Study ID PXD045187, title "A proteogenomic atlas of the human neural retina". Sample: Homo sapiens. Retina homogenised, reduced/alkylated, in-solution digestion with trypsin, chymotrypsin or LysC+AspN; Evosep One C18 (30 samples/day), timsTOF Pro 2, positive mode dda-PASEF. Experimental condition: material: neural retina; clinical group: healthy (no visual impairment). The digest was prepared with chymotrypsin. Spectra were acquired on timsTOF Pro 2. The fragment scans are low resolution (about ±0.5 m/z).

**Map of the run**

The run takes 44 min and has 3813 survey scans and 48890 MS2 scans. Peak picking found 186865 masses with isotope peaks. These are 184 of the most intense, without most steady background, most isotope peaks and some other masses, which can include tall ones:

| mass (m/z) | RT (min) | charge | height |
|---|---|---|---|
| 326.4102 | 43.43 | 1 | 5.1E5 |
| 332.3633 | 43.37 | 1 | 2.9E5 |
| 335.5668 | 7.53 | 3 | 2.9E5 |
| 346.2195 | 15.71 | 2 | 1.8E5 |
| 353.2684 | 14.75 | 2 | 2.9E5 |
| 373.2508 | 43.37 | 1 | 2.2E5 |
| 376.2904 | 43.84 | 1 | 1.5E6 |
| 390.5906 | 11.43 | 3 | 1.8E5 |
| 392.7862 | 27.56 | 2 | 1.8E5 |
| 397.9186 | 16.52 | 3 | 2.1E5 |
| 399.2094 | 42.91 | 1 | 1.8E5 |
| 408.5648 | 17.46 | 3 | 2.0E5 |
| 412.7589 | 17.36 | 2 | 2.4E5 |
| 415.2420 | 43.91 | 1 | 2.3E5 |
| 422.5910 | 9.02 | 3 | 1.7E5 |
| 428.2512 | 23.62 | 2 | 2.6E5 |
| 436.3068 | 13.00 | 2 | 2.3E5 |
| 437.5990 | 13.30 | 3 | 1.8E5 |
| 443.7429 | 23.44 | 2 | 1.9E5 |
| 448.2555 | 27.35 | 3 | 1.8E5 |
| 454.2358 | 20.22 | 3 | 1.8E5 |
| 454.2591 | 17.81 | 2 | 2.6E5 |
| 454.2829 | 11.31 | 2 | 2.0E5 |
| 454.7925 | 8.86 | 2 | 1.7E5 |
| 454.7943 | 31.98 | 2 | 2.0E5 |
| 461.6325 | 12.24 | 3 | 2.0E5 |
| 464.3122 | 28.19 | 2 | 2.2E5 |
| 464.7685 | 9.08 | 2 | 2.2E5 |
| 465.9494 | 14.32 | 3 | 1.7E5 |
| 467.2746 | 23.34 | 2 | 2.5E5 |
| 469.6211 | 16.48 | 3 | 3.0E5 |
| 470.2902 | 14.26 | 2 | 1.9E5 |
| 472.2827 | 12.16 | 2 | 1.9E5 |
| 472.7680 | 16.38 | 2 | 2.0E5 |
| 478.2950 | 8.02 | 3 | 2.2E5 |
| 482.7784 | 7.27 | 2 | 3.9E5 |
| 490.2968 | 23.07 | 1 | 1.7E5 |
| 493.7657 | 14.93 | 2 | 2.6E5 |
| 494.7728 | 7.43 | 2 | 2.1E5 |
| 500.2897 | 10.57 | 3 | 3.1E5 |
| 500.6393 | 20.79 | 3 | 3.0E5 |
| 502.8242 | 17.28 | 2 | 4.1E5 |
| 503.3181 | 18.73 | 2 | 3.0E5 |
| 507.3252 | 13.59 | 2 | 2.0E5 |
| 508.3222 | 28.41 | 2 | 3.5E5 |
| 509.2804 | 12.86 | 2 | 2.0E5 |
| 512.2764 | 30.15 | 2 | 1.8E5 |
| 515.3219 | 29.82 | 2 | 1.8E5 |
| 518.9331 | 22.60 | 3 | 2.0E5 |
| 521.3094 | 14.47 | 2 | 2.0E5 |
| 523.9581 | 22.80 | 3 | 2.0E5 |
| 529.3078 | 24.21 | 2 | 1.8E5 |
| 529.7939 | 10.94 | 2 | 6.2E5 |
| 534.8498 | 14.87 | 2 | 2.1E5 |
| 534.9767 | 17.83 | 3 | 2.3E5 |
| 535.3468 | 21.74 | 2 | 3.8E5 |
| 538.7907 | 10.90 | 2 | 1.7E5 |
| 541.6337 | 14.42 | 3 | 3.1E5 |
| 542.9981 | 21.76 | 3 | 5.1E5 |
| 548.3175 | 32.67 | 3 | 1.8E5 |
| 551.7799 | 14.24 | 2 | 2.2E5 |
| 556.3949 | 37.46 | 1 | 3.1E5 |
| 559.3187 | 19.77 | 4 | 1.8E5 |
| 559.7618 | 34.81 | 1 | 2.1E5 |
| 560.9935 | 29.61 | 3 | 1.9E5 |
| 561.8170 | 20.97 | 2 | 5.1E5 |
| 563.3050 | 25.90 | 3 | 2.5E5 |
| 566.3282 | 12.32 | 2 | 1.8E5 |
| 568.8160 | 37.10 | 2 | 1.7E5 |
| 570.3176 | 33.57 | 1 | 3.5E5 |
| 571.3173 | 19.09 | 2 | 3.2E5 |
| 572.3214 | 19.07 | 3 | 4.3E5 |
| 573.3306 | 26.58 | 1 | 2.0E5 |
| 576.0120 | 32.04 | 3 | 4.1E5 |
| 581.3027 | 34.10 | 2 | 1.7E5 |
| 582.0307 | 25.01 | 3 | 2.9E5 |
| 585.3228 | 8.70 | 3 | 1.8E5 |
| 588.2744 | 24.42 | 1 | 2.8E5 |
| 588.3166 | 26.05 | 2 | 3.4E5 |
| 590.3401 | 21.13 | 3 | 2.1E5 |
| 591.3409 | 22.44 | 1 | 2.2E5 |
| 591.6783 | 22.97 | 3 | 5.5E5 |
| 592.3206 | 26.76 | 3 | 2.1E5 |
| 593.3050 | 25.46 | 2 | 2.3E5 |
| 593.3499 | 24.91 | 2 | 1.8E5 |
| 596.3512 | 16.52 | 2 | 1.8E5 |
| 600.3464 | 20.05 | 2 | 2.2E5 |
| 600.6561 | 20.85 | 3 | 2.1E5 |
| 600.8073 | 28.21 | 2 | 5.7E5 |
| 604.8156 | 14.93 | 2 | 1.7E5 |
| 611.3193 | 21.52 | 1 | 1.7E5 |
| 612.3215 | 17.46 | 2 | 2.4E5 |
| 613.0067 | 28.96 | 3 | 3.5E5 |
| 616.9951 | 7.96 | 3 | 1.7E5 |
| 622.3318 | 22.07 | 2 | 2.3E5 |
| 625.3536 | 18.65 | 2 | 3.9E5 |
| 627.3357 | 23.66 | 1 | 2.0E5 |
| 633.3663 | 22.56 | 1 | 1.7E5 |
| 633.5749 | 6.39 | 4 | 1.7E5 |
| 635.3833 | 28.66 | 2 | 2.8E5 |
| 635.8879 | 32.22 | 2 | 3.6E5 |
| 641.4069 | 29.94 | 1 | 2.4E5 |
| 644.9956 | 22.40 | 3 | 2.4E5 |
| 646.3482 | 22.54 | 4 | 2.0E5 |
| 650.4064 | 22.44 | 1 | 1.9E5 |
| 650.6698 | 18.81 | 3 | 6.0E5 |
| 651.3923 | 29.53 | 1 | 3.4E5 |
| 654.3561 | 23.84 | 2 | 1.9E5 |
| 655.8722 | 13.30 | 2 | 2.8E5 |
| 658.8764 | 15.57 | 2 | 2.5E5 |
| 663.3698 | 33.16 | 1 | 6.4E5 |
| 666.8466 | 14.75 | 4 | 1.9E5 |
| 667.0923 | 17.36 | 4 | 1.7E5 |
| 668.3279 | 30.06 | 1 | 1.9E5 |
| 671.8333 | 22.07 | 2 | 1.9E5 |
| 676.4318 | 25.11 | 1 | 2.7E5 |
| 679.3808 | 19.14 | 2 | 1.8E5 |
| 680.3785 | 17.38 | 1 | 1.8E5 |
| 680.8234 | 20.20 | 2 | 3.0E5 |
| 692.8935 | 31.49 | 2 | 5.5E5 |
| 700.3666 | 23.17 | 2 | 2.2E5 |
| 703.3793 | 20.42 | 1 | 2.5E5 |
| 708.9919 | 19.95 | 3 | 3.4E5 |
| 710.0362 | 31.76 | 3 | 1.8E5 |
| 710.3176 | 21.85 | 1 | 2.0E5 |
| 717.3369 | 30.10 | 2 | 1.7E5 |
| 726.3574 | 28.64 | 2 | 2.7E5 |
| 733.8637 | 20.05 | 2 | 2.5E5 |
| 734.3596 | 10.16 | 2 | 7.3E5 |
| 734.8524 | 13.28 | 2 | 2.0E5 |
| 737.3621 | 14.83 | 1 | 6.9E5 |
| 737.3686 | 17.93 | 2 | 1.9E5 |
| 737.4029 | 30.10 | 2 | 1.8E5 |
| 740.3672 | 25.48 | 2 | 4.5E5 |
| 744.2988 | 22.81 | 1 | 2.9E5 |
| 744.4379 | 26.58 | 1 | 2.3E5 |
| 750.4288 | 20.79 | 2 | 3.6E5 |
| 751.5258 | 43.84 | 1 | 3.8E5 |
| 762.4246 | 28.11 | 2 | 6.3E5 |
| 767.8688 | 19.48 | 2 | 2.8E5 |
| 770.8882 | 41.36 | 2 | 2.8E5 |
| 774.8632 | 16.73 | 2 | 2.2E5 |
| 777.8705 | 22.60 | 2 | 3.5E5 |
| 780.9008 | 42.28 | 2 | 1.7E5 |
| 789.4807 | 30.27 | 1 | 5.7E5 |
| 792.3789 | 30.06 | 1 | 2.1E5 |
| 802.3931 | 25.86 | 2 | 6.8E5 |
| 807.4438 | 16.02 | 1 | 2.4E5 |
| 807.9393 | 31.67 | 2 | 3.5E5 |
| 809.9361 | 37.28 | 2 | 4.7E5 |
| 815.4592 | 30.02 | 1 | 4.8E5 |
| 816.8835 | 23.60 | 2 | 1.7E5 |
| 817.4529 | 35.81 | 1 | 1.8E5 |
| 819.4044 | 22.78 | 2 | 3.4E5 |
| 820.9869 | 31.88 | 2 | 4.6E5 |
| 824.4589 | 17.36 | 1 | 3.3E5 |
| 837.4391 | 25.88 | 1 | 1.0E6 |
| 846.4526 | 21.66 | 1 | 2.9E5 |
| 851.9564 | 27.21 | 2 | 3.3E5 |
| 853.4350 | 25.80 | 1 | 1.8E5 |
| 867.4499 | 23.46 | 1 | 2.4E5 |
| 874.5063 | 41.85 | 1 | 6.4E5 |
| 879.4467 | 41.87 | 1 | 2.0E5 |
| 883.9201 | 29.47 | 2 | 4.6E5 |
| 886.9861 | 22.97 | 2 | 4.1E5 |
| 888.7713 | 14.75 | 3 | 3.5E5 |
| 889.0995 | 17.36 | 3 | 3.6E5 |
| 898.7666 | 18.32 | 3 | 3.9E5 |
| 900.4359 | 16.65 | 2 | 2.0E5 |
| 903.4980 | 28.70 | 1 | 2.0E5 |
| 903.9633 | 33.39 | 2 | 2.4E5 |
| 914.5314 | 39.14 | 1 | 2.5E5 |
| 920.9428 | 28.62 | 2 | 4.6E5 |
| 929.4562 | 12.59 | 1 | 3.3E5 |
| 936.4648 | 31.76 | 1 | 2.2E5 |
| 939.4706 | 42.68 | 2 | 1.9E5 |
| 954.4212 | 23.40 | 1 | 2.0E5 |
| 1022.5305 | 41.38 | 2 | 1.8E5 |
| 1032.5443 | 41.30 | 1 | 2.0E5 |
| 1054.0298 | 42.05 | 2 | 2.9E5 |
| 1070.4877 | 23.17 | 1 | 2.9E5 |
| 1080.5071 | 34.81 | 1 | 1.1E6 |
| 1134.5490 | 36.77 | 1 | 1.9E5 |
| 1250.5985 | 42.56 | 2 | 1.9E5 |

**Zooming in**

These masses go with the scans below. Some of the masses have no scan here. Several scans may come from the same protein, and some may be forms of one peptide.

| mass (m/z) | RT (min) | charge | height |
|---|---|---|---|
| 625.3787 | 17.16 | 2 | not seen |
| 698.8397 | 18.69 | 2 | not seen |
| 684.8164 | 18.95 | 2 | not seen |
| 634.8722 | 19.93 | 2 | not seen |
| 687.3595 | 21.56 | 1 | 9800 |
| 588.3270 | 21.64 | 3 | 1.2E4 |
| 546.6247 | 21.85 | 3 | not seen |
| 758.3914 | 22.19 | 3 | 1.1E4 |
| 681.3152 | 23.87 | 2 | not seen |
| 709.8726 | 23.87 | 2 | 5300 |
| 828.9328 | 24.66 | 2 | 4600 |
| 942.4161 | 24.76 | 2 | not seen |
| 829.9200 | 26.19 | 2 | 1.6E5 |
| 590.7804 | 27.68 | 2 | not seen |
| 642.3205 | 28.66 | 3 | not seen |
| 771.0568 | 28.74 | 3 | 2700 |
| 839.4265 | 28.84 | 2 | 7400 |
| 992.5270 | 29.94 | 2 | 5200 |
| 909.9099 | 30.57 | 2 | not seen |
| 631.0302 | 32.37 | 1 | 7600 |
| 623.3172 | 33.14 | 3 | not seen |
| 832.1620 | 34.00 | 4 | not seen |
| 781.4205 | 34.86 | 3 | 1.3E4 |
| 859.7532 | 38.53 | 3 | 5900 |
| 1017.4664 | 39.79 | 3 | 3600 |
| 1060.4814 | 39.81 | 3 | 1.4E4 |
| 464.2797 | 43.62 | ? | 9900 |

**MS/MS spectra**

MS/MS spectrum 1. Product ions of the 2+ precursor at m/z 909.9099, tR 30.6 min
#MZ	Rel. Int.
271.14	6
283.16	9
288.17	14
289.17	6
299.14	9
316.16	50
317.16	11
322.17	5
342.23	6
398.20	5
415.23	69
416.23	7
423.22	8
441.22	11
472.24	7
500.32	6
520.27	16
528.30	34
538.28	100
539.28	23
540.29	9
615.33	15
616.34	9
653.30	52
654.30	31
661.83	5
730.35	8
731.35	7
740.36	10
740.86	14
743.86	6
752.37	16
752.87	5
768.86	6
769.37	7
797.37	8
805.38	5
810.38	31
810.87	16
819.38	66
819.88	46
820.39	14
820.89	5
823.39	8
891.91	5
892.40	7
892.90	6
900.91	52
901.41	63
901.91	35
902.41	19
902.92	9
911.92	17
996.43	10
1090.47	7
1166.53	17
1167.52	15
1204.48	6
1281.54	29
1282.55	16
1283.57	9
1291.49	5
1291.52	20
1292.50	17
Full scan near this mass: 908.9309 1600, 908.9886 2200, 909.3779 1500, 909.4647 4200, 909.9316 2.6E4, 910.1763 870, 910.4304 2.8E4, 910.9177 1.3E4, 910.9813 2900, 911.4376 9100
Best hit: WEVISDEHGIDPTGTY (prob. 99%)
Ions assigned: 283.16 y2+, 288.17 a2+, 299.14 b2-NH3+, 316.16 b2+, 322.17 y3-H2O+, 398.20 b3-NH3+, 415.23 b3+, 416.23 b3+ 13C, 423.22 y4-H2O+, 441.22 y4+, 500.32 a4+, 520.27 y5-H2O+, 528.30 b4+, 538.28 y5+, 539.28 y5+ 13C, 615.33 b5+, 653.30 y6+, 730.35 b6+, 740.36 b13++, 752.37 y14++, 768.86 b14++, 805.38 y8-H2O+, 819.38 b15++, 823.39 y8+, 900.91 precursor-H2O++, 996.43 b8+, 1166.53 b10+, 1167.52 b10+ 13C, 1204.48 y11+, 1281.54 b11+, 1282.55 b11+ 13C, 1291.52 y12+, 1292.50 y12+ 13C

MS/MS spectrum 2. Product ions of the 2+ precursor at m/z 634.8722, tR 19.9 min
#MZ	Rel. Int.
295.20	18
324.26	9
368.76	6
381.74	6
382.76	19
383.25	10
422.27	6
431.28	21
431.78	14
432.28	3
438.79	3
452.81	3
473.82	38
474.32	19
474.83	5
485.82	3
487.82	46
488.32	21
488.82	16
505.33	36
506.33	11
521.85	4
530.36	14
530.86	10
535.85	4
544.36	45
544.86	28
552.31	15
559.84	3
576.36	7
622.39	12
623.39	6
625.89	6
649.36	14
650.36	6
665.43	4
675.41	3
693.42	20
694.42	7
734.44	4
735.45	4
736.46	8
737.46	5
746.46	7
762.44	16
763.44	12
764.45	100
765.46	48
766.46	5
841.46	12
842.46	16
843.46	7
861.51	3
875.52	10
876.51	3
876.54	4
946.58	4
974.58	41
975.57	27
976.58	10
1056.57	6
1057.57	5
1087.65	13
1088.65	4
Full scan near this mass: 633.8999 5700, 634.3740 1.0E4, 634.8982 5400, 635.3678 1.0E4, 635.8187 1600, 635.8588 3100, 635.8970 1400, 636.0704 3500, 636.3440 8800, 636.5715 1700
Best hit: VLSKGHAAPILY (prob. 99%)
Ions assigned: 295.20 y2+, 382.76 b8++, 431.28 b9++, 487.82 b10++, 505.33 y4+, 506.33 y4+ 13C, 544.36 b11++, 576.36 y5+, 622.39 b6+, 623.39 b6+ 13C, 625.89 precursor-H2O++, 665.43 a7+, 675.41 b7-H2O+, 693.42 b7+, 694.42 b7+ 13C, 736.46 a8+, 746.46 b8-H2O+, 764.45 b8+, 765.46 b8+ 13C, 841.46 y8+, 861.51 b9+, 946.58 a10+, 974.58 b10+, 975.57 b10+ 13C, 1056.57 y10+, 1087.65 b11+, 1088.65 b11+ 13C

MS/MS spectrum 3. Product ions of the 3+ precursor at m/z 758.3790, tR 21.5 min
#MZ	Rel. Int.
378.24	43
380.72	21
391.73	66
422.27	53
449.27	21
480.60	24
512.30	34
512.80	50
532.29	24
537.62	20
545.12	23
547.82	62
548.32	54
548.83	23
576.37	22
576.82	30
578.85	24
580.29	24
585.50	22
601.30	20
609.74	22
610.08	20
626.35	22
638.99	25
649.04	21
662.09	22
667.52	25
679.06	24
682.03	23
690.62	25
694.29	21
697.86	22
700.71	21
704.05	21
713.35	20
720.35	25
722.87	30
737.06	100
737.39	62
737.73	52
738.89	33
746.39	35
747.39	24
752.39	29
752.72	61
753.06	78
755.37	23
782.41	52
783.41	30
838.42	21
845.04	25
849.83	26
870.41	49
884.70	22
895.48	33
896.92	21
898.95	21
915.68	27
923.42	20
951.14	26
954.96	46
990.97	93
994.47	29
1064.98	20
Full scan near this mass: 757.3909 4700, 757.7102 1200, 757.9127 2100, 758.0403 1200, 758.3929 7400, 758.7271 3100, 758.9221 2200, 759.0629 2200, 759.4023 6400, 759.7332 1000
Best hit: M[Oxidation]REIVHIQAGQC[Carbamidomethyl]GNQIGAKF (prob. 50%) or M[Oxidation]REIVHLQAGQC[Carbamidomethyl]GNQIGAKF (prob. 50%)
Leucine and isoleucine cannot be told apart here.
Ions assigned, assuming the first: 391.73 b6++, 422.27 y4+, 512.30 b8++, 547.82 b9++, 576.37 b10++, 720.35 b12++, 746.39 y14++, 752.72 precursor-H2O+++, 782.41 b6+, 783.41 b6+ 13C, 895.48 b7+, 954.96 b17++, 990.97 b18++, 994.47 y9+

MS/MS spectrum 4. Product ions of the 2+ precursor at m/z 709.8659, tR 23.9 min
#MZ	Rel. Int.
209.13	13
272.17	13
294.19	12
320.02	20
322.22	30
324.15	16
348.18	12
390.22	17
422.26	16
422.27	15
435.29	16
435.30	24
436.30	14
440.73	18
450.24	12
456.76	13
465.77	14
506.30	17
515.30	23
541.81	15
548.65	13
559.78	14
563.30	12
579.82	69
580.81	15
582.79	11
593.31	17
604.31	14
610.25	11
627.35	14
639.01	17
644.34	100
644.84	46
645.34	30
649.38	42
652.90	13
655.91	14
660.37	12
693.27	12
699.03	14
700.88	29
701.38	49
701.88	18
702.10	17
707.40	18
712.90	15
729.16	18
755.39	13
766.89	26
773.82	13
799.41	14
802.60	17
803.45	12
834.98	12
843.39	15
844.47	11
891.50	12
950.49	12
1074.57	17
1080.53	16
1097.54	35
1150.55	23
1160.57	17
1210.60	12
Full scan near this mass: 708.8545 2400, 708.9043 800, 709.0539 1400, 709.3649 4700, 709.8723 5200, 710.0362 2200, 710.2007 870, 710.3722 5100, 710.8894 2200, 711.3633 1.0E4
Best hit: HAIIVDGHSVEEL (prob. 99%)
Ions assigned: 209.13 b2+, 294.19 a3+, 322.22 b3+, 390.22 y3+, 435.30 b4+, 506.30 a5+ or b10-H2O++, 579.82 b11++, 644.34 b12++, 649.38 b6+, 700.88 precursor-H2O++, 843.39 b8+, 1097.54 y10+, 1210.60 y11+

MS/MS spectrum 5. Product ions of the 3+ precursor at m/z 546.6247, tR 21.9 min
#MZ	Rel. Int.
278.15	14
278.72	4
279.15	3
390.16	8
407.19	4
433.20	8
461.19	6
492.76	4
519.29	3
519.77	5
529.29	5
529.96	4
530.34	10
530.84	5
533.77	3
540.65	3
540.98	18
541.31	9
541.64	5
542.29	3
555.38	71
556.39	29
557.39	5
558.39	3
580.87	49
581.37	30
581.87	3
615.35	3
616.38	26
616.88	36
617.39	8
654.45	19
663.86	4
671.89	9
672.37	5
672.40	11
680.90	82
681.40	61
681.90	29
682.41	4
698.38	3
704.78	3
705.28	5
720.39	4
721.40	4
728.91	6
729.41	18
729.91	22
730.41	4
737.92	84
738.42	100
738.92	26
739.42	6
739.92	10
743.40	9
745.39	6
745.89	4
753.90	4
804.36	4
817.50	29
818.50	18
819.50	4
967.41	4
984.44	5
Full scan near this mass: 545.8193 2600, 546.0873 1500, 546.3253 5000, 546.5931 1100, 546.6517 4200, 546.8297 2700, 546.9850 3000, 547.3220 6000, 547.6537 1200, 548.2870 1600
Best hit: YNEATGGKYVPRAVL (prob. 99%)
Ions assigned: 278.15 b2+, 390.16 b3-NH3+, 407.19 b3+, 461.19 b4-NH3+, 530.34 y10++, 540.98 precursor-H2O+++, 555.38 y5+, 556.39 y5+ 13C, 580.87 y11++, 616.38 y12++, 654.45 y6+, 671.89 y13-H2O++, 680.90 y13++, 737.92 y14++, 753.90 b14++, 817.50 y7+, 818.50 y7+ 13C, 984.44 b9+

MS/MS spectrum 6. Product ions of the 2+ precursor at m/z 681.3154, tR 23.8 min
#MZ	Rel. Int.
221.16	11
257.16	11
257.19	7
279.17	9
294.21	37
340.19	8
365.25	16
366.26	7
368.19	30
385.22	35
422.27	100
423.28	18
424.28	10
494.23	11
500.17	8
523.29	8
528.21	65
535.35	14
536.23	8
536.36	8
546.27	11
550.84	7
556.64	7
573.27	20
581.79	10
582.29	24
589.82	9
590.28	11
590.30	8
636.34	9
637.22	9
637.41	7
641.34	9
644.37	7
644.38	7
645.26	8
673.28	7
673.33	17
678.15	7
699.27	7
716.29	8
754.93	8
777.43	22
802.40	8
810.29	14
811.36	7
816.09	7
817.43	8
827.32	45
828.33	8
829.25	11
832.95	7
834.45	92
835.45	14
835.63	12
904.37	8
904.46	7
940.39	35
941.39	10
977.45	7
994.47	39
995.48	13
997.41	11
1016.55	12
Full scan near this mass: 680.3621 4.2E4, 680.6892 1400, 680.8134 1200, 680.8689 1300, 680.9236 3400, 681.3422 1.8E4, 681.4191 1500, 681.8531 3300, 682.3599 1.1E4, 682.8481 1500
Best hit: [Gln->pyro-Glu]-QAGQC[Carbamidomethyl]GNQIGAKF (prob. 99%)
Ions assigned: 294.21 y2+, 340.19 a4+, 365.25 y3+, 368.19 b4+, 422.27 y4+, 423.28 y4+ 13C, 500.17 a5+, 528.21 b5+, 535.35 y5+, 699.27 b7+, 777.43 y7+, 810.29 b8-NH3+, 811.36 b8-NH3+ 13C, 817.43 y8-NH3+, 827.32 b8+, 828.33 b8+ 13C, 834.45 y8+, 835.45 y8+ 13C, 940.39 b9+, 941.39 b9+ 13C, 977.45 y9-NH3+, 994.47 y9+, 995.48 y9+ 13C, 997.41 b10+

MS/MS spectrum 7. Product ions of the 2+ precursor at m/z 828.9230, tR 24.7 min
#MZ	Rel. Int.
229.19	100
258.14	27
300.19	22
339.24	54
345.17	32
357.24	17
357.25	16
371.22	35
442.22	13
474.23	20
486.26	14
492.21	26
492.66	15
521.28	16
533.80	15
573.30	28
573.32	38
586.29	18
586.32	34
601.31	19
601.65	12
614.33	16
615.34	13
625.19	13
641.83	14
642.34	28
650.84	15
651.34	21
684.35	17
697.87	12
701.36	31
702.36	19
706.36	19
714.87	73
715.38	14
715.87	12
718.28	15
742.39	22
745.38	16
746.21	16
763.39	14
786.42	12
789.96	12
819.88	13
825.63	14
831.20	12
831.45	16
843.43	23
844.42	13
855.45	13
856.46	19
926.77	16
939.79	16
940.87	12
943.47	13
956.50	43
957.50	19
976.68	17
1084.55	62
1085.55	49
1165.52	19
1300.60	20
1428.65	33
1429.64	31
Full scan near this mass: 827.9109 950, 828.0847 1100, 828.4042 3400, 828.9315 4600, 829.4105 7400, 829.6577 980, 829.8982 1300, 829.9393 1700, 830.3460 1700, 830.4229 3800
Best hit: DLAADKQTLQSEQPL (prob. 99%)
Ions assigned: 229.19 y2+, 300.19 b3+, 339.24 y3-H2O+, 357.24 y3+, 371.22 b4+, 486.26 b5+ or y4+, 573.32 y5+, 586.29 a6+ or y10++, 614.33 b6+, 650.84 b12++, 684.35 y6-NH3+, 701.36 y6+, 714.87 y13++ or b13++, 742.39 b7+, 819.88 precursor-H2O++, 843.43 b8+, 844.42 b8+ 13C, 956.50 b9+, 957.50 b9+ 13C, 1084.55 b10+, 1085.55 b10+ 13C, 1300.60 b12+, 1428.65 y13+, 1429.64 y13+ 13C

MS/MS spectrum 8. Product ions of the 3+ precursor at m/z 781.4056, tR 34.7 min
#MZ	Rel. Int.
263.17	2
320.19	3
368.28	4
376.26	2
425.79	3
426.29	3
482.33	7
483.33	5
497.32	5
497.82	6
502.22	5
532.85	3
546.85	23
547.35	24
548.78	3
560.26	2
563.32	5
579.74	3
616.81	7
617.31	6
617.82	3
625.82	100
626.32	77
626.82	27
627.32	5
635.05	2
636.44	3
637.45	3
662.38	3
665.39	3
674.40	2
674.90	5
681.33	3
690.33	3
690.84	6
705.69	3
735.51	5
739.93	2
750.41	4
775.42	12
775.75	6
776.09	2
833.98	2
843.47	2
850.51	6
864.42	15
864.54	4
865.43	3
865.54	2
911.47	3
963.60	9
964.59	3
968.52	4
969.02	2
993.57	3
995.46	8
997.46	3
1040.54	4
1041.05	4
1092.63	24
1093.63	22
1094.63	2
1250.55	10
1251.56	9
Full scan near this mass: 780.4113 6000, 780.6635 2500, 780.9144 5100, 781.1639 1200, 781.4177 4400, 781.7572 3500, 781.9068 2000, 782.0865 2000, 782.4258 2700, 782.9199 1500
Best hit: VPRAVLVDLEPGTMDSVRSGPF (prob. 99%)
Ions assigned: 263.17 y2+, 320.19 y3+, 368.28 b7++, 425.79 b8++, 482.33 b9++, 546.85 b10++, 548.78 y10++, 563.32 y5+, 625.82 y12++, 636.44 b6+, 662.38 y6+, 674.40 b13++, 690.33 y13++, 735.51 b7+, 739.93 b14++, 775.42 precursor-H2O+++, 850.51 b8+, 864.42 y8+, 963.60 b9+, 964.59 b9+ 13C, 968.52 b18++, 995.46 y9+, 1040.54 b20++, 1092.63 b10+, 1250.55 y12+, 1251.56 y12+ 13C

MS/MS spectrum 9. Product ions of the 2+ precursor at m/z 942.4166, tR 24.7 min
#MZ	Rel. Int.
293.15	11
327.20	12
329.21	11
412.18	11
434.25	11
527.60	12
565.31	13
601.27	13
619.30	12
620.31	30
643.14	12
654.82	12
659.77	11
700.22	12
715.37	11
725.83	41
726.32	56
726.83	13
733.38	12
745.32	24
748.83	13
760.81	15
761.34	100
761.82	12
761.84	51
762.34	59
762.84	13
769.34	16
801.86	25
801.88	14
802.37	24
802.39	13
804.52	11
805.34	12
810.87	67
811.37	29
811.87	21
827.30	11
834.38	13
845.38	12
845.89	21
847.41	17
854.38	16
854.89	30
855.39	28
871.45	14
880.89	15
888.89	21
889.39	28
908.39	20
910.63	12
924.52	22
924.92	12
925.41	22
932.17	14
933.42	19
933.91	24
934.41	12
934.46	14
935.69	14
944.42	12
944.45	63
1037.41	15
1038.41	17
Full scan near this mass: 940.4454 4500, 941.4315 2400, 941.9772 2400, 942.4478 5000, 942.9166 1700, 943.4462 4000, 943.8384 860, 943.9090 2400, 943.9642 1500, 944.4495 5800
Best hit: TVEDHYYEGGIGEAVSSA (prob. 99%)
Ions assigned: 434.25 y5+, 620.31 y7+, 715.37 y8-H2O+, 725.83 b13++, 733.38 y8+, 745.32 b6+, 761.34 b14++, 810.87 b15++, 847.41 y10+, 908.39 b7+, 933.42 precursor-H2O++, 1037.41 b8+

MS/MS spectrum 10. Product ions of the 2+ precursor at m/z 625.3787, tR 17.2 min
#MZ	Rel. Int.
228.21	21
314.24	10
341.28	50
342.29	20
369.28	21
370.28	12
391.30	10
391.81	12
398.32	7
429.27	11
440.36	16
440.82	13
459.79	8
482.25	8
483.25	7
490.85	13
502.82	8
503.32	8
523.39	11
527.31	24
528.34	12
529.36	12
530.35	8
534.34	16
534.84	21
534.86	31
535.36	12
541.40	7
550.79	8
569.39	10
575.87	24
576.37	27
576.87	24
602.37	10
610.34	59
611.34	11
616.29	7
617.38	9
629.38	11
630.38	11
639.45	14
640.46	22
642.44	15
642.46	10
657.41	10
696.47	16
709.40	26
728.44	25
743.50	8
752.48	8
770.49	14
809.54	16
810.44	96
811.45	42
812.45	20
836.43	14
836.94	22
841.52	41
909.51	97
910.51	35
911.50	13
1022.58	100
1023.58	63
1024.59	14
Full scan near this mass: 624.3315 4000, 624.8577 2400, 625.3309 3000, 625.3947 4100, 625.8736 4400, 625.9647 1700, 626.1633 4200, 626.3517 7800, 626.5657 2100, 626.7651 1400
Best hit: VKIVTVKTQAY (prob. 99%)
Ions assigned: 228.21 b2+, 341.28 b3+, 440.36 b4+, 482.25 y4+, 523.39 b5-H2O+, 534.86 b10++, 541.40 b5+, 575.87 y10++, 610.34 y5+, 611.34 y5+ 13C, 616.29 precursor-H2O++, 640.46 b6+, 709.40 y6+, 810.44 y7+, 811.45 y7+ 13C, 909.51 y8+, 910.51 y8+ 13C, 1022.58 y9+, 1023.58 y9+ 13C

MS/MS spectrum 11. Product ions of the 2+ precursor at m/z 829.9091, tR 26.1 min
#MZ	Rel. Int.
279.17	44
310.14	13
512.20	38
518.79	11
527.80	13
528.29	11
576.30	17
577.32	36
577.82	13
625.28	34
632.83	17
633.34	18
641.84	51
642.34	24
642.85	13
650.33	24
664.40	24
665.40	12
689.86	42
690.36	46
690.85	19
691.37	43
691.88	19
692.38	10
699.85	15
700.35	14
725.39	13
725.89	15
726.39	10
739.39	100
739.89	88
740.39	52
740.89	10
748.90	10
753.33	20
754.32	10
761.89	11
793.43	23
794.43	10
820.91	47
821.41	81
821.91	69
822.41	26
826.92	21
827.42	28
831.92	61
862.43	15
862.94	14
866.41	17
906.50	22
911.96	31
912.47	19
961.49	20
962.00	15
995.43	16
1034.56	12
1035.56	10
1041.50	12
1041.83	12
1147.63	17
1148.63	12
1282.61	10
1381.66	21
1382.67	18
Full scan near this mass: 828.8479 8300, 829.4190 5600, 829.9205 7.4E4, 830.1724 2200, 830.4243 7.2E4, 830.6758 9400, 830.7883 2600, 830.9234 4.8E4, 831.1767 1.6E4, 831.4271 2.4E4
Best hit: HGDSDLQLERINVY (prob. 99%)
Ions assigned: 310.14 b3+, 512.20 b5+, 576.30 b10++, 625.28 b6+, 632.83 b11++, 664.40 y5+, 665.40 y5+ 13C, 689.86 b12++, 725.39 a7+, 739.39 b13++, 753.33 b7+, 754.32 b7+ 13C, 793.43 y6+, 794.43 y6+ 13C, 820.91 precursor-H2O++, 866.41 b8+, 906.50 y7+, 995.43 b9+, 1034.56 y8+, 1035.56 y8+ 13C, 1147.63 y9+, 1148.63 y9+ 13C

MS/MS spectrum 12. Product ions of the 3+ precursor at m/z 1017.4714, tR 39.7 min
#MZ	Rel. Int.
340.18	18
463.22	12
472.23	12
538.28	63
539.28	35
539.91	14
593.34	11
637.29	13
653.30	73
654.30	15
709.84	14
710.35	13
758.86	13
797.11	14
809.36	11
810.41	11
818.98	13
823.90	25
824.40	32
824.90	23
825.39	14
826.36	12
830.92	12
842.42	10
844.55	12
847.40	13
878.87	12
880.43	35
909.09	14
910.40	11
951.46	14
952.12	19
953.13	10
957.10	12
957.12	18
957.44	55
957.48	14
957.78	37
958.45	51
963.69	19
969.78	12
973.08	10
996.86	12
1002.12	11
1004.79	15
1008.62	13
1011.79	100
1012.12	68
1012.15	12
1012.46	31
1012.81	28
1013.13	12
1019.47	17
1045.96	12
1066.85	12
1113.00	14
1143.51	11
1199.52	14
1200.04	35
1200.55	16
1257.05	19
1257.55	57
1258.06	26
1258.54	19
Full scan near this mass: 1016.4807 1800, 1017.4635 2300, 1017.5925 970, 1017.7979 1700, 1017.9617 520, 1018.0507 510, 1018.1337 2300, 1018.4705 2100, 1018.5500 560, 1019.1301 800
Best hit: AGQC[Carbamidomethyl]GNQIGAKFWEVISDEHGIDPTGTY (prob. 90%)
Ions assigned: 340.18 y3+, 538.28 y5+, 653.30 y6+, 654.30 y6+ 13C, 709.84 b13++, 823.90 b15++, 880.43 b16++, 910.40 y16++, 957.44 b10+, 1011.79 precursor-H2O+++, 1045.96 b19++, 1143.51 b21++, 1200.04 b22++, 1257.55 b23++

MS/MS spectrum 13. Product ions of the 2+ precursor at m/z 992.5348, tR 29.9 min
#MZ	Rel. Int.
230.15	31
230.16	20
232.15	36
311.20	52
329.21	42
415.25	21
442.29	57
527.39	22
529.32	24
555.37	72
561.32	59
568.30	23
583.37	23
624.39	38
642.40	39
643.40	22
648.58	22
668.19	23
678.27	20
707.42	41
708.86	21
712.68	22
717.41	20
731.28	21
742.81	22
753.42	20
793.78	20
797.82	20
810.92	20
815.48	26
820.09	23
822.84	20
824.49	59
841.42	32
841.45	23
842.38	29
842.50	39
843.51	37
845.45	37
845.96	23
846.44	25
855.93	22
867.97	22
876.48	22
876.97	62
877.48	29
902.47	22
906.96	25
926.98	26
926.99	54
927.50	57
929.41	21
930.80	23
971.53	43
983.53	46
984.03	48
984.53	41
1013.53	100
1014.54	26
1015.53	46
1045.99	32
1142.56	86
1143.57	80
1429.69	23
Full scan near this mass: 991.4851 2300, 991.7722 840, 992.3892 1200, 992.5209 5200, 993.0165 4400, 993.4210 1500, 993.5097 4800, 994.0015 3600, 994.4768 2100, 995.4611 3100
Best hit: IQSIISTVEPAQRQEATL (prob. 99%)
Ions assigned: 311.20 b3-H2O+, 329.21 b3+, 415.25 y4-H2O+, 442.29 b4+, 527.39 a5+, 555.37 b5+, 561.32 y5+, 624.39 b6-H2O+, 642.40 b6+, 717.41 y6+, 824.49 b8-H2O+, 842.50 b8+, 845.45 y7+, 876.48 b16++, 926.98 b17++ or y17-H2O++, 971.53 b9+, 984.03 precursor-H2O++, 1013.53 y9+, 1014.54 y9+ 13C, 1142.56 y10+, 1429.69 y13+

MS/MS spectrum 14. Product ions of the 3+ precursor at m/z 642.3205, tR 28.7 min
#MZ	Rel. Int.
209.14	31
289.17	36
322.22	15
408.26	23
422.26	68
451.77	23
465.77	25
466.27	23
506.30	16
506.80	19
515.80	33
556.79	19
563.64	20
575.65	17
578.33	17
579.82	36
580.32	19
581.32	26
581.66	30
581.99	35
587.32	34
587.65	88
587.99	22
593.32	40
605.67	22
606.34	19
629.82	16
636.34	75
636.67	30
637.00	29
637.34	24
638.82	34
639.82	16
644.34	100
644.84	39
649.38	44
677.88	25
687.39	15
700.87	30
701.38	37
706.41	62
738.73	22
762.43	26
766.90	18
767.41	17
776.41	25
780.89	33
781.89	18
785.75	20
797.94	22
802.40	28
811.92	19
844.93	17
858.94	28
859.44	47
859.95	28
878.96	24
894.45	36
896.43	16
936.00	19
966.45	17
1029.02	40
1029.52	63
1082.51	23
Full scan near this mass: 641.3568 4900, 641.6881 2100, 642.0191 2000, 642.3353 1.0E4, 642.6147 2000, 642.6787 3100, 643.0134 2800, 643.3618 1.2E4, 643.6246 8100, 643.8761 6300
Compared with scan 4, this peptide measures about 506.22 Da heavier. The peaks in common include that scan's b2+, b3+, b6+, b11++ and b12++. Shifted by that mass: that scan's y3+ to 896.43 (y7+ here).
Best hit: HAIIVDGHSVEELC[Carbamidomethyl]KAF (prob. 99%)
Ions assigned: 209.14 b2+, 322.22 b3+, 422.26 b8++, 465.77 b9++, 506.30 b10-H2O++ or a5+, 579.82 b11++, 587.65 b16+++, 629.82 y11-H2O++, 636.34 precursor-H2O+++, 638.82 y11++, 644.34 b12++, 649.38 b6+, 700.87 b13++, 706.41 b7+, 767.41 y6+, 780.89 b14++, 802.40 y14++, 844.93 b15++, 858.94 y15++, 894.45 y16++, 896.43 y7+, 1029.52 b10+, 1082.51 y9+

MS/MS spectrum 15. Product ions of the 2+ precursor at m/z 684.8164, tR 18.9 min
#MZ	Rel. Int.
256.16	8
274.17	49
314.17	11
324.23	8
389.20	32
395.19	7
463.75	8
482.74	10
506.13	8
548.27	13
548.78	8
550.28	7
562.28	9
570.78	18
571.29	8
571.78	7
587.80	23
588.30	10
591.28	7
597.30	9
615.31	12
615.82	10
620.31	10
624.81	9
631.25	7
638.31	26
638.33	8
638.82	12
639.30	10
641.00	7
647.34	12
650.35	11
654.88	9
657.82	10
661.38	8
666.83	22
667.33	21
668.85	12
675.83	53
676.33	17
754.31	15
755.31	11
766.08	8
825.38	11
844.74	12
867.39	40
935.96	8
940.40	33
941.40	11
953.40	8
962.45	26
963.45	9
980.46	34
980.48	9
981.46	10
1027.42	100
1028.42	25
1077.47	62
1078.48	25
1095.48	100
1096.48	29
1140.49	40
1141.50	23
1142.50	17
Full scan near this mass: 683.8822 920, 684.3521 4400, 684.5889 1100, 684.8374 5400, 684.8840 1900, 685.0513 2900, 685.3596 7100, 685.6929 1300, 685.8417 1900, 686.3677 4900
Best hit: EVISDEHGIDPTG (prob. 99%)
Ions assigned: 256.16 y3-H2O+, 274.17 y3+, 314.17 a3+, 324.23 b3-H2O+, 389.20 y4+, 548.27 b10++, 570.78 y11++, 620.31 y12++, 638.33 b12-H2O++, 647.34 b12++, 675.83 precursor-H2O++, 825.38 y8+, 867.39 b8+, 940.40 y9+, 941.40 y9+ 13C, 962.45 b9-H2O+, 963.45 b9-H2O+ 13C, 980.46 b9+, 1027.42 y10+, 1028.42 y10+ 13C, 1077.47 b10-H2O+, 1078.48 b10-H2O+ 13C, 1095.48 b10+, 1096.48 b10+ 13C, 1140.49 y11+, 1141.50 y11+ 13C

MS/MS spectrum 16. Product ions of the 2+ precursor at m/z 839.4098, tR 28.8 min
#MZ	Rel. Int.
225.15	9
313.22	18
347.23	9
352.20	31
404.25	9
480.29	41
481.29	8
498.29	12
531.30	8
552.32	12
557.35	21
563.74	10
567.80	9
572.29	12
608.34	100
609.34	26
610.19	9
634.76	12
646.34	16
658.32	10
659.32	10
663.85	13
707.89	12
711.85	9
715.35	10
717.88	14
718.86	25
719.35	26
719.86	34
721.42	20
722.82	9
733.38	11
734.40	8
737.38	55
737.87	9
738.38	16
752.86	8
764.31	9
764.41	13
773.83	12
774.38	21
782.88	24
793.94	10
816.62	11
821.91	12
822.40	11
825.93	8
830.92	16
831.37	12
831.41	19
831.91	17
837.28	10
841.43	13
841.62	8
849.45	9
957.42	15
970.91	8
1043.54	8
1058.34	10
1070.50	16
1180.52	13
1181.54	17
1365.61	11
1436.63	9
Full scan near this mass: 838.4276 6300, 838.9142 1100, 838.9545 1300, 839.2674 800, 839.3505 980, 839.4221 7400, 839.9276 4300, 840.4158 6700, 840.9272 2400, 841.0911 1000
Best hit: IQAGQC[Carbamidomethyl]GNQIGAKFW (prob. 50%) or LQAGQC[Carbamidomethyl]GNQIGAKFW (prob. 50%)
Leucine and isoleucine cannot be told apart here.
Ions assigned, assuming the first: 225.15 b2-NH3+, 313.22 b3+, 352.20 y2+, 480.29 y3+, 498.29 b5+, 608.34 y5+, 609.34 y5+ 13C, 658.32 b6+, 715.35 b7+, 718.86 y13++, 721.42 y6+, 737.38 b14++, 782.88 y14++, 849.45 y7+, 957.42 b9+, 1070.50 b10+, 1180.52 y10+ or b12-H2O+, 1181.54 b12-NH3+, 1365.61 y12+, 1436.63 y13+

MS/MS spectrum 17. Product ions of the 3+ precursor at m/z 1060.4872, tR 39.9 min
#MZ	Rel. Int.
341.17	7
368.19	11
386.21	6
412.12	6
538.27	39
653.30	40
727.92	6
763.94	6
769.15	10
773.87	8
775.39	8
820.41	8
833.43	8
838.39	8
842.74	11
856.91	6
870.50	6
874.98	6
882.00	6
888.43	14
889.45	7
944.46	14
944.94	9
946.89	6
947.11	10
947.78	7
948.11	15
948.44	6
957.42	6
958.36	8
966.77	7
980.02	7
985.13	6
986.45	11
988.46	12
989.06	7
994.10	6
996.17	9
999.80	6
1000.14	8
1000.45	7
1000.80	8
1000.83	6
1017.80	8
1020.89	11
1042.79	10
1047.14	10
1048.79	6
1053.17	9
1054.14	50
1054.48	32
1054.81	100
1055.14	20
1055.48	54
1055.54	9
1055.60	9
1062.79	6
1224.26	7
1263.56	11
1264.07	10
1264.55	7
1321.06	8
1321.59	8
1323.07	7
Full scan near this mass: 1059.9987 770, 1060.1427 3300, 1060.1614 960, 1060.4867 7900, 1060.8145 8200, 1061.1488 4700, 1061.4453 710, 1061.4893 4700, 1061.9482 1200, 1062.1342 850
Best hit: QAGQC[Carbamidomethyl]GNQIGAKFWEVISDEHGIDPTGTY as its M+1 isotope (prob. 85%) or something unlisted (prob. 15%)
Ions assigned: 368.19 b4-NH3+, 538.27 y5+, 653.30 y6+, 773.87 b14++, 838.39 b15++, 842.74 b23+++, 944.46 b17++, 947.11 b26+++, 957.42 b9+, 986.45 a10+, 1000.14 b28+++, 1054.14 precursor-H2O+++, 1263.56 b23++, 1321.06 b24++

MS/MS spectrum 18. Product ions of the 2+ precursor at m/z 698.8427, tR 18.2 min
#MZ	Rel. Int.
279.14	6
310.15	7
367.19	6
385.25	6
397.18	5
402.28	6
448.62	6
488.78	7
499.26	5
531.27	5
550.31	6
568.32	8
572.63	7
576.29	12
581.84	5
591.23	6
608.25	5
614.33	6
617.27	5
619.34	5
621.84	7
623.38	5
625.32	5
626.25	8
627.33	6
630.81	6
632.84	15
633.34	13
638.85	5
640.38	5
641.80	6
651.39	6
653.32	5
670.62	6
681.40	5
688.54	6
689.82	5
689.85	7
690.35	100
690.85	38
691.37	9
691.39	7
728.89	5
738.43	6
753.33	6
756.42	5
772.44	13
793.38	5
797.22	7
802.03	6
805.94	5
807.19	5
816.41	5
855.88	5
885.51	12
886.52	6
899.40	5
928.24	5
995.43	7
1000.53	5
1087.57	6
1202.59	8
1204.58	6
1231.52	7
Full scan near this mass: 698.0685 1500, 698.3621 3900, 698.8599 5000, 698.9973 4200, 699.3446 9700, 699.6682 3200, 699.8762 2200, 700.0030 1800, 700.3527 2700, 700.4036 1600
Against scan 11, the neutral mass is about 262.13 Da lighter. The peaks in common include that scan's b3+, b6+, b7+, b9+, b10++ and b11++. Shifted by that mass: scan 11's y5+ to 402.28 (y3+ here), y6+ to 531.27 (y4+ here), y8+ to 772.44 (y6+ here), y9+ to 885.51 (y7+ here).
Best hit: HGDSDLQLERIN (prob. 99%)
Ions assigned: 310.15 b3+, 385.25 y3-NH3+, 397.18 b4+, 402.28 y3+, 531.27 y4+, 576.29 b10++, 625.32 b6+, 632.84 b11++, 689.85 precursor-H2O++, 753.33 b7+, 772.44 y6+, 885.51 y7+, 886.52 y7+ 13C, 995.43 b9+, 1000.53 y8+, 1087.57 y9+, 1202.59 y10+

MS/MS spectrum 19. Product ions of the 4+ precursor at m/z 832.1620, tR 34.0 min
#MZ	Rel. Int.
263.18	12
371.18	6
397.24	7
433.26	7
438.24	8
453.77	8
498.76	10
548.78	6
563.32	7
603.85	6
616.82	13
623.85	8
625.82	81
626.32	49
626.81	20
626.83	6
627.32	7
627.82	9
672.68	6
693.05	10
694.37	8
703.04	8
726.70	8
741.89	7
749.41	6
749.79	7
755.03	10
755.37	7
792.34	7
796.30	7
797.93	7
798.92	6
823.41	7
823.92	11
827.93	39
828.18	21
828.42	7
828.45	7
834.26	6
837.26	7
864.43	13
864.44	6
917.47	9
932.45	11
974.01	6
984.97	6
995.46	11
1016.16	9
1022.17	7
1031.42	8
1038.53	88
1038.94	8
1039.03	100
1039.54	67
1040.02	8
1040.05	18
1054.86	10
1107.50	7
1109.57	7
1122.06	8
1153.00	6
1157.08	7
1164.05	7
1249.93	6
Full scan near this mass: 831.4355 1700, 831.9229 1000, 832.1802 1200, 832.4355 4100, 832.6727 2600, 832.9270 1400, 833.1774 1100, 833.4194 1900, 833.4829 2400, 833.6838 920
Against scan 8, this peptide measures about 983.42 Da heavier. Shared peaks include that scan's y2+, y5+, y8+, y9+, y10++ and y12++. Moved by the same mass, divided by the ion's charge: that scan's b8++ to 917.47 (b17++ here), b10++ to 1039.03 (b19++ here).
Best hit: YNEATGGKYVPRAVLVDLEPGTMDSVRSGPF (prob. 90%)
Ions assigned: 263.18 y2+, 548.78 y10++, 563.32 y5+, 625.82 y12++, 693.05 b19+++ or b7+, 749.41 y7+, 827.93 precursor-H2O++++, 864.43 y8+, 917.47 b17++, 995.46 y9+, 1039.03 b19++, 1122.06 y21++

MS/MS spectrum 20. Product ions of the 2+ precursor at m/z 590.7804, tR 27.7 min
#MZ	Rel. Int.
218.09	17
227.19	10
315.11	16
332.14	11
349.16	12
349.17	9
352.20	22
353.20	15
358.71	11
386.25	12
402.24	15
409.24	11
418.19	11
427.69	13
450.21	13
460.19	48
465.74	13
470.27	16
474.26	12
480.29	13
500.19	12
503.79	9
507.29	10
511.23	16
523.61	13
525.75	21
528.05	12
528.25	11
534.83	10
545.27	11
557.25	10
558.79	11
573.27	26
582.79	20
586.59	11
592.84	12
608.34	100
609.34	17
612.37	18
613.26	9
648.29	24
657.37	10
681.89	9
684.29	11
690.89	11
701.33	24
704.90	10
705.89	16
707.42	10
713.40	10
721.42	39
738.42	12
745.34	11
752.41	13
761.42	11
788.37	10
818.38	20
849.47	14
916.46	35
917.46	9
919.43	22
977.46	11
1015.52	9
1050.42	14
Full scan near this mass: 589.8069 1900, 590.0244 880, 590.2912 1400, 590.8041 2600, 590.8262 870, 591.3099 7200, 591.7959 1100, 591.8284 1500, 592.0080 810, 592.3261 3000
Best hit: C[Carbamidomethyl]GNQIGAKFW (prob. 99%)
Ions assigned: 218.09 b2+, 315.11 b3-NH3+, 332.14 b3+, 352.20 y2+, 460.19 b4+, 480.29 y3+, 573.27 b5+, 608.34 y5+, 609.34 y5+ 13C, 612.37 b6-H2O+, 684.29 b7-NH3+, 701.33 b7+, 721.42 y6+, 849.47 y7+

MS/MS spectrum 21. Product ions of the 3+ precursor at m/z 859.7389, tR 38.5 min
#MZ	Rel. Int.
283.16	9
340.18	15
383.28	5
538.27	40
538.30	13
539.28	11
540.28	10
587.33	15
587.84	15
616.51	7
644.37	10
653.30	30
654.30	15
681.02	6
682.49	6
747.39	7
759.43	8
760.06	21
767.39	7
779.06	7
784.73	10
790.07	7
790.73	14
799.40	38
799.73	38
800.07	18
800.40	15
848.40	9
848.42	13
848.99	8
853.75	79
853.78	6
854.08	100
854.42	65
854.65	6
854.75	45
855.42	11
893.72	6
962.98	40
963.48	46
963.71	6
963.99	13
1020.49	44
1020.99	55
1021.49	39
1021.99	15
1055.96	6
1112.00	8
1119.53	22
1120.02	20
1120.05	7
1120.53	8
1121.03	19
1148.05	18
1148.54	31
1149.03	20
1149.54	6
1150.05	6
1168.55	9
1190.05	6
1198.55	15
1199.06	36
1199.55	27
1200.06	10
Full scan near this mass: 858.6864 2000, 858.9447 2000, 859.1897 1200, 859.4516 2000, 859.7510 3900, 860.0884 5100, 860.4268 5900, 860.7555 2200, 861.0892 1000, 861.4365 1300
Relative to scan 12, the neutral mass is about 473.20 Da lighter. Recurring here: scan 12's y3+, y5+ and y6+. Moved by the same mass, divided by the ion's charge: scan 12's b15++ to 587.33 (b10++ here), b22++ to 962.98 (b17++ here), b23++ to 1020.99 (b18++ here).
Best hit: NQIGAKFWEVISDEHGIDPTGTY (prob. 90%)
Ions assigned: 283.16 y2+, 340.18 y3+, 538.27 y5+, 587.33 b10++, 653.30 y6+, 654.30 y6+ 13C, 759.43 b7+, 779.06 y21+++, 799.40 b22+++, 854.08 precursor-H2O+++, 962.98 b17++, 1020.99 b18++, 1112.00 y20++, 1119.53 b20++, 1148.54 b21++, 1168.55 y21++, 1199.06 b22++

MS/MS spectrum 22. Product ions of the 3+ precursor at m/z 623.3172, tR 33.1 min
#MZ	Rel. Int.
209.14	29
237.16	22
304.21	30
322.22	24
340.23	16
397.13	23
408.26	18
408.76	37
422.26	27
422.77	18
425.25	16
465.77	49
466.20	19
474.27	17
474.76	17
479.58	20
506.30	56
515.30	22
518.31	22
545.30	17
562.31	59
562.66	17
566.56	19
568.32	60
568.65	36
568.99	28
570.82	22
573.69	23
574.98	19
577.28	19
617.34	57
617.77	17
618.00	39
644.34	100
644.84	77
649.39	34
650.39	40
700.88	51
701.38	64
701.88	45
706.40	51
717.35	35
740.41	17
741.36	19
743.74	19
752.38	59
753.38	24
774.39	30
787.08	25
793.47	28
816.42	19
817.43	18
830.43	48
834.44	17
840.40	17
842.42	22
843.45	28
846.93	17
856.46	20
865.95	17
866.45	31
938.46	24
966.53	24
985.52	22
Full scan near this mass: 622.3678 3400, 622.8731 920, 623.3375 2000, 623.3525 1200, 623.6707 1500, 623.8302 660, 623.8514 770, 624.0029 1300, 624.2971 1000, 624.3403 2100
Relative to scan 14, this peptide measures about 57.01 Da lighter. Shared peaks include that scan's b2+, b3+, b6+, b7+, b8++, b9++, b12++ and b13++. Moved by the same mass, divided by the ion's charge: that scan's b14++ to 752.38, b15++ to 816.42, b16+++ to 568.32, y15++ to 830.43, y16++ to 865.95.
Best hit: HAIIVDGHSVEELCKAF (prob. 99%)
Ions assigned: 209.14 b2+, 237.16 y2+, 304.21 b3-H2O+, 322.22 b3+, 422.26 b8++, 465.77 b9++, 515.30 b10++, 568.32 b16+++, 570.82 b11-H2O++, 617.34 precursor-H2O+++, 644.34 b12++, 649.39 b6+, 700.88 b13++, 706.40 b7+, 717.35 y13++, 752.38 b14++, 816.42 b15++, 830.43 y15++, 843.45 b8+, 865.95 y16++, 938.46 y8+

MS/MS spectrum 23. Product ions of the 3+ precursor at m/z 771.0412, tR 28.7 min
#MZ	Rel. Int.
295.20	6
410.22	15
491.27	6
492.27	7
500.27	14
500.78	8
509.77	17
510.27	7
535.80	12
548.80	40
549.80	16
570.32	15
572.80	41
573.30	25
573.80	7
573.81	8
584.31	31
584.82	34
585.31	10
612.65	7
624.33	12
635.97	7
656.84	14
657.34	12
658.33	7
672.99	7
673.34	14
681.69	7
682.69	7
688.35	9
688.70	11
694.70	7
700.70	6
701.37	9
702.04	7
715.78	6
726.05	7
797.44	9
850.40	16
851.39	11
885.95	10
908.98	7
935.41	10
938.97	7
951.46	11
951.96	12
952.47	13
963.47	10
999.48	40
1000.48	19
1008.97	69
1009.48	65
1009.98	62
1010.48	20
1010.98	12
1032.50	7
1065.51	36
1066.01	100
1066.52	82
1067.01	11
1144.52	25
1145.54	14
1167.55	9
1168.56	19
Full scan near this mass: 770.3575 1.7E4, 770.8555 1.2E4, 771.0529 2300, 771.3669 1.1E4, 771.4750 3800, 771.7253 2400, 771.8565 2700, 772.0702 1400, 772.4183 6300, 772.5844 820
Best hit: DINRLGQSDPAPLQHQMDIY (prob. 90%)
Ions assigned: 295.20 y2+, 410.22 y3+, 500.27 b9++, 548.80 b10++, 572.80 y9++, 584.31 b11++, 656.84 y11++, 673.34 b18+++, 797.44 b7+, 850.40 y15++, 885.95 b16++, 951.96 b17++, 999.48 b9+, 1000.48 b9+ 13C, 1008.97 b18++, 1066.01 b19++, 1144.52 y9+, 1145.54 y9+ 13C, 1167.55 b11+

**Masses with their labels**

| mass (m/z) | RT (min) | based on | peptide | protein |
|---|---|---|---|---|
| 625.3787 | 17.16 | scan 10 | VKIVTVKTQAY | PGM1 |
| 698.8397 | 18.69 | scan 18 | HGDSDLQLERIN | TUBB4B (or a close relative) |
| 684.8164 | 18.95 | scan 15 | EVISDEHGIDPTG | TUBB4B (or a close relative) |
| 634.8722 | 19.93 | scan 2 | VLSKGHAAPILY | TKT |
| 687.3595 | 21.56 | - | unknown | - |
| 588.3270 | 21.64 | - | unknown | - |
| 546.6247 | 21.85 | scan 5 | YNEATGGKYVPRAVL | TUBB4B |
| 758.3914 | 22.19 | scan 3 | M[Oxidation]REIVHIQAGQC[Carbamidomethyl]GNQIGAKF (I or L uncertain) | TUBB4B (or a close relative) |
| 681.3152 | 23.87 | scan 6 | [Gln->pyro-Glu]-QAGQC[Carbamidomethyl]GNQIGAKF | TUBB4B (or a close relative) |
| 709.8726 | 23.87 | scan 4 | HAIIVDGHSVEEL | TKT |
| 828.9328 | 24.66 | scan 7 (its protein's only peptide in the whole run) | DLAADKQTLQSEQPL | PSMC2 (rests on one peptide) |
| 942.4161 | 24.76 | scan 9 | TVEDHYYEGGIGEAVSSA | TKT |
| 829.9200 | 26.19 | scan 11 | HGDSDLQLERINVY | TUBB4B (or a close relative) |
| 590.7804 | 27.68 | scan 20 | C[Carbamidomethyl]GNQIGAKFW | TUBB4B (or a close relative) |
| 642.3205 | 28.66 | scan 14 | HAIIVDGHSVEELC[Carbamidomethyl]KAF | TKT |
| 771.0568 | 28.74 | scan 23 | DINRLGQSDPAPLQHQMDIY | TKT |
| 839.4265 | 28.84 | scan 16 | IQAGQC[Carbamidomethyl]GNQIGAKFW (I or L uncertain) | TUBB4B (or a close relative) |
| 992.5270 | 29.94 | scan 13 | IQSIISTVEPAQRQEATL | PGM1 |
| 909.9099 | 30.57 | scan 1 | WEVISDEHGIDPTGTY | TUBB4B (or a close relative) |
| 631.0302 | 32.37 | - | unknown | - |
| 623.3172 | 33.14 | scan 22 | HAIIVDGHSVEELCKAF | TKT |
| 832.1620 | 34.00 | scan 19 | YNEATGGKYVPRAVLVDLEPGTMDSVRSGPF | TUBB4B |
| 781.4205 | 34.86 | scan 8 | VPRAVLVDLEPGTMDSVRSGPF | TUBB4B (or a close relative) |
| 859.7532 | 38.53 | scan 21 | NQIGAKFWEVISDEHGIDPTGTY | TUBB4B (or a close relative) |
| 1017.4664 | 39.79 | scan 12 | AGQC[Carbamidomethyl]GNQIGAKFWEVISDEHGIDPTGTY | TUBB4B (or a close relative) |
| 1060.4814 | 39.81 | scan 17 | QAGQC[Carbamidomethyl]GNQIGAKFWEVISDEHGIDPTGTY as its M+1 isotope | TUBB4B (or a close relative) |
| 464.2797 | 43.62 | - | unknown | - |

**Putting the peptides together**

- Scans 1, 3, 5, 6, 8, 11, 12, 15, 16, 17, 18, 19, 20 and 21: 14 peptides of Tubulin beta-4B chain (TUBB4B, P68371). These scans cover residues 1-81 of its 445 residues. 12 of the peptides could also come from a close relative.
- Scans 2, 4, 9, 14, 22 and 23: 5 peptides of Transketolase (TKT, P29401). These scans cover residues 72-83, 183-202, 212-228 and 558-575 of its 623 residues.
- Scans 10 and 13: 2 peptides of Phosphoglucomutase-1 (PGM1, P36871). These scans cover residues 2-12 and 40-57 of its 562 residues.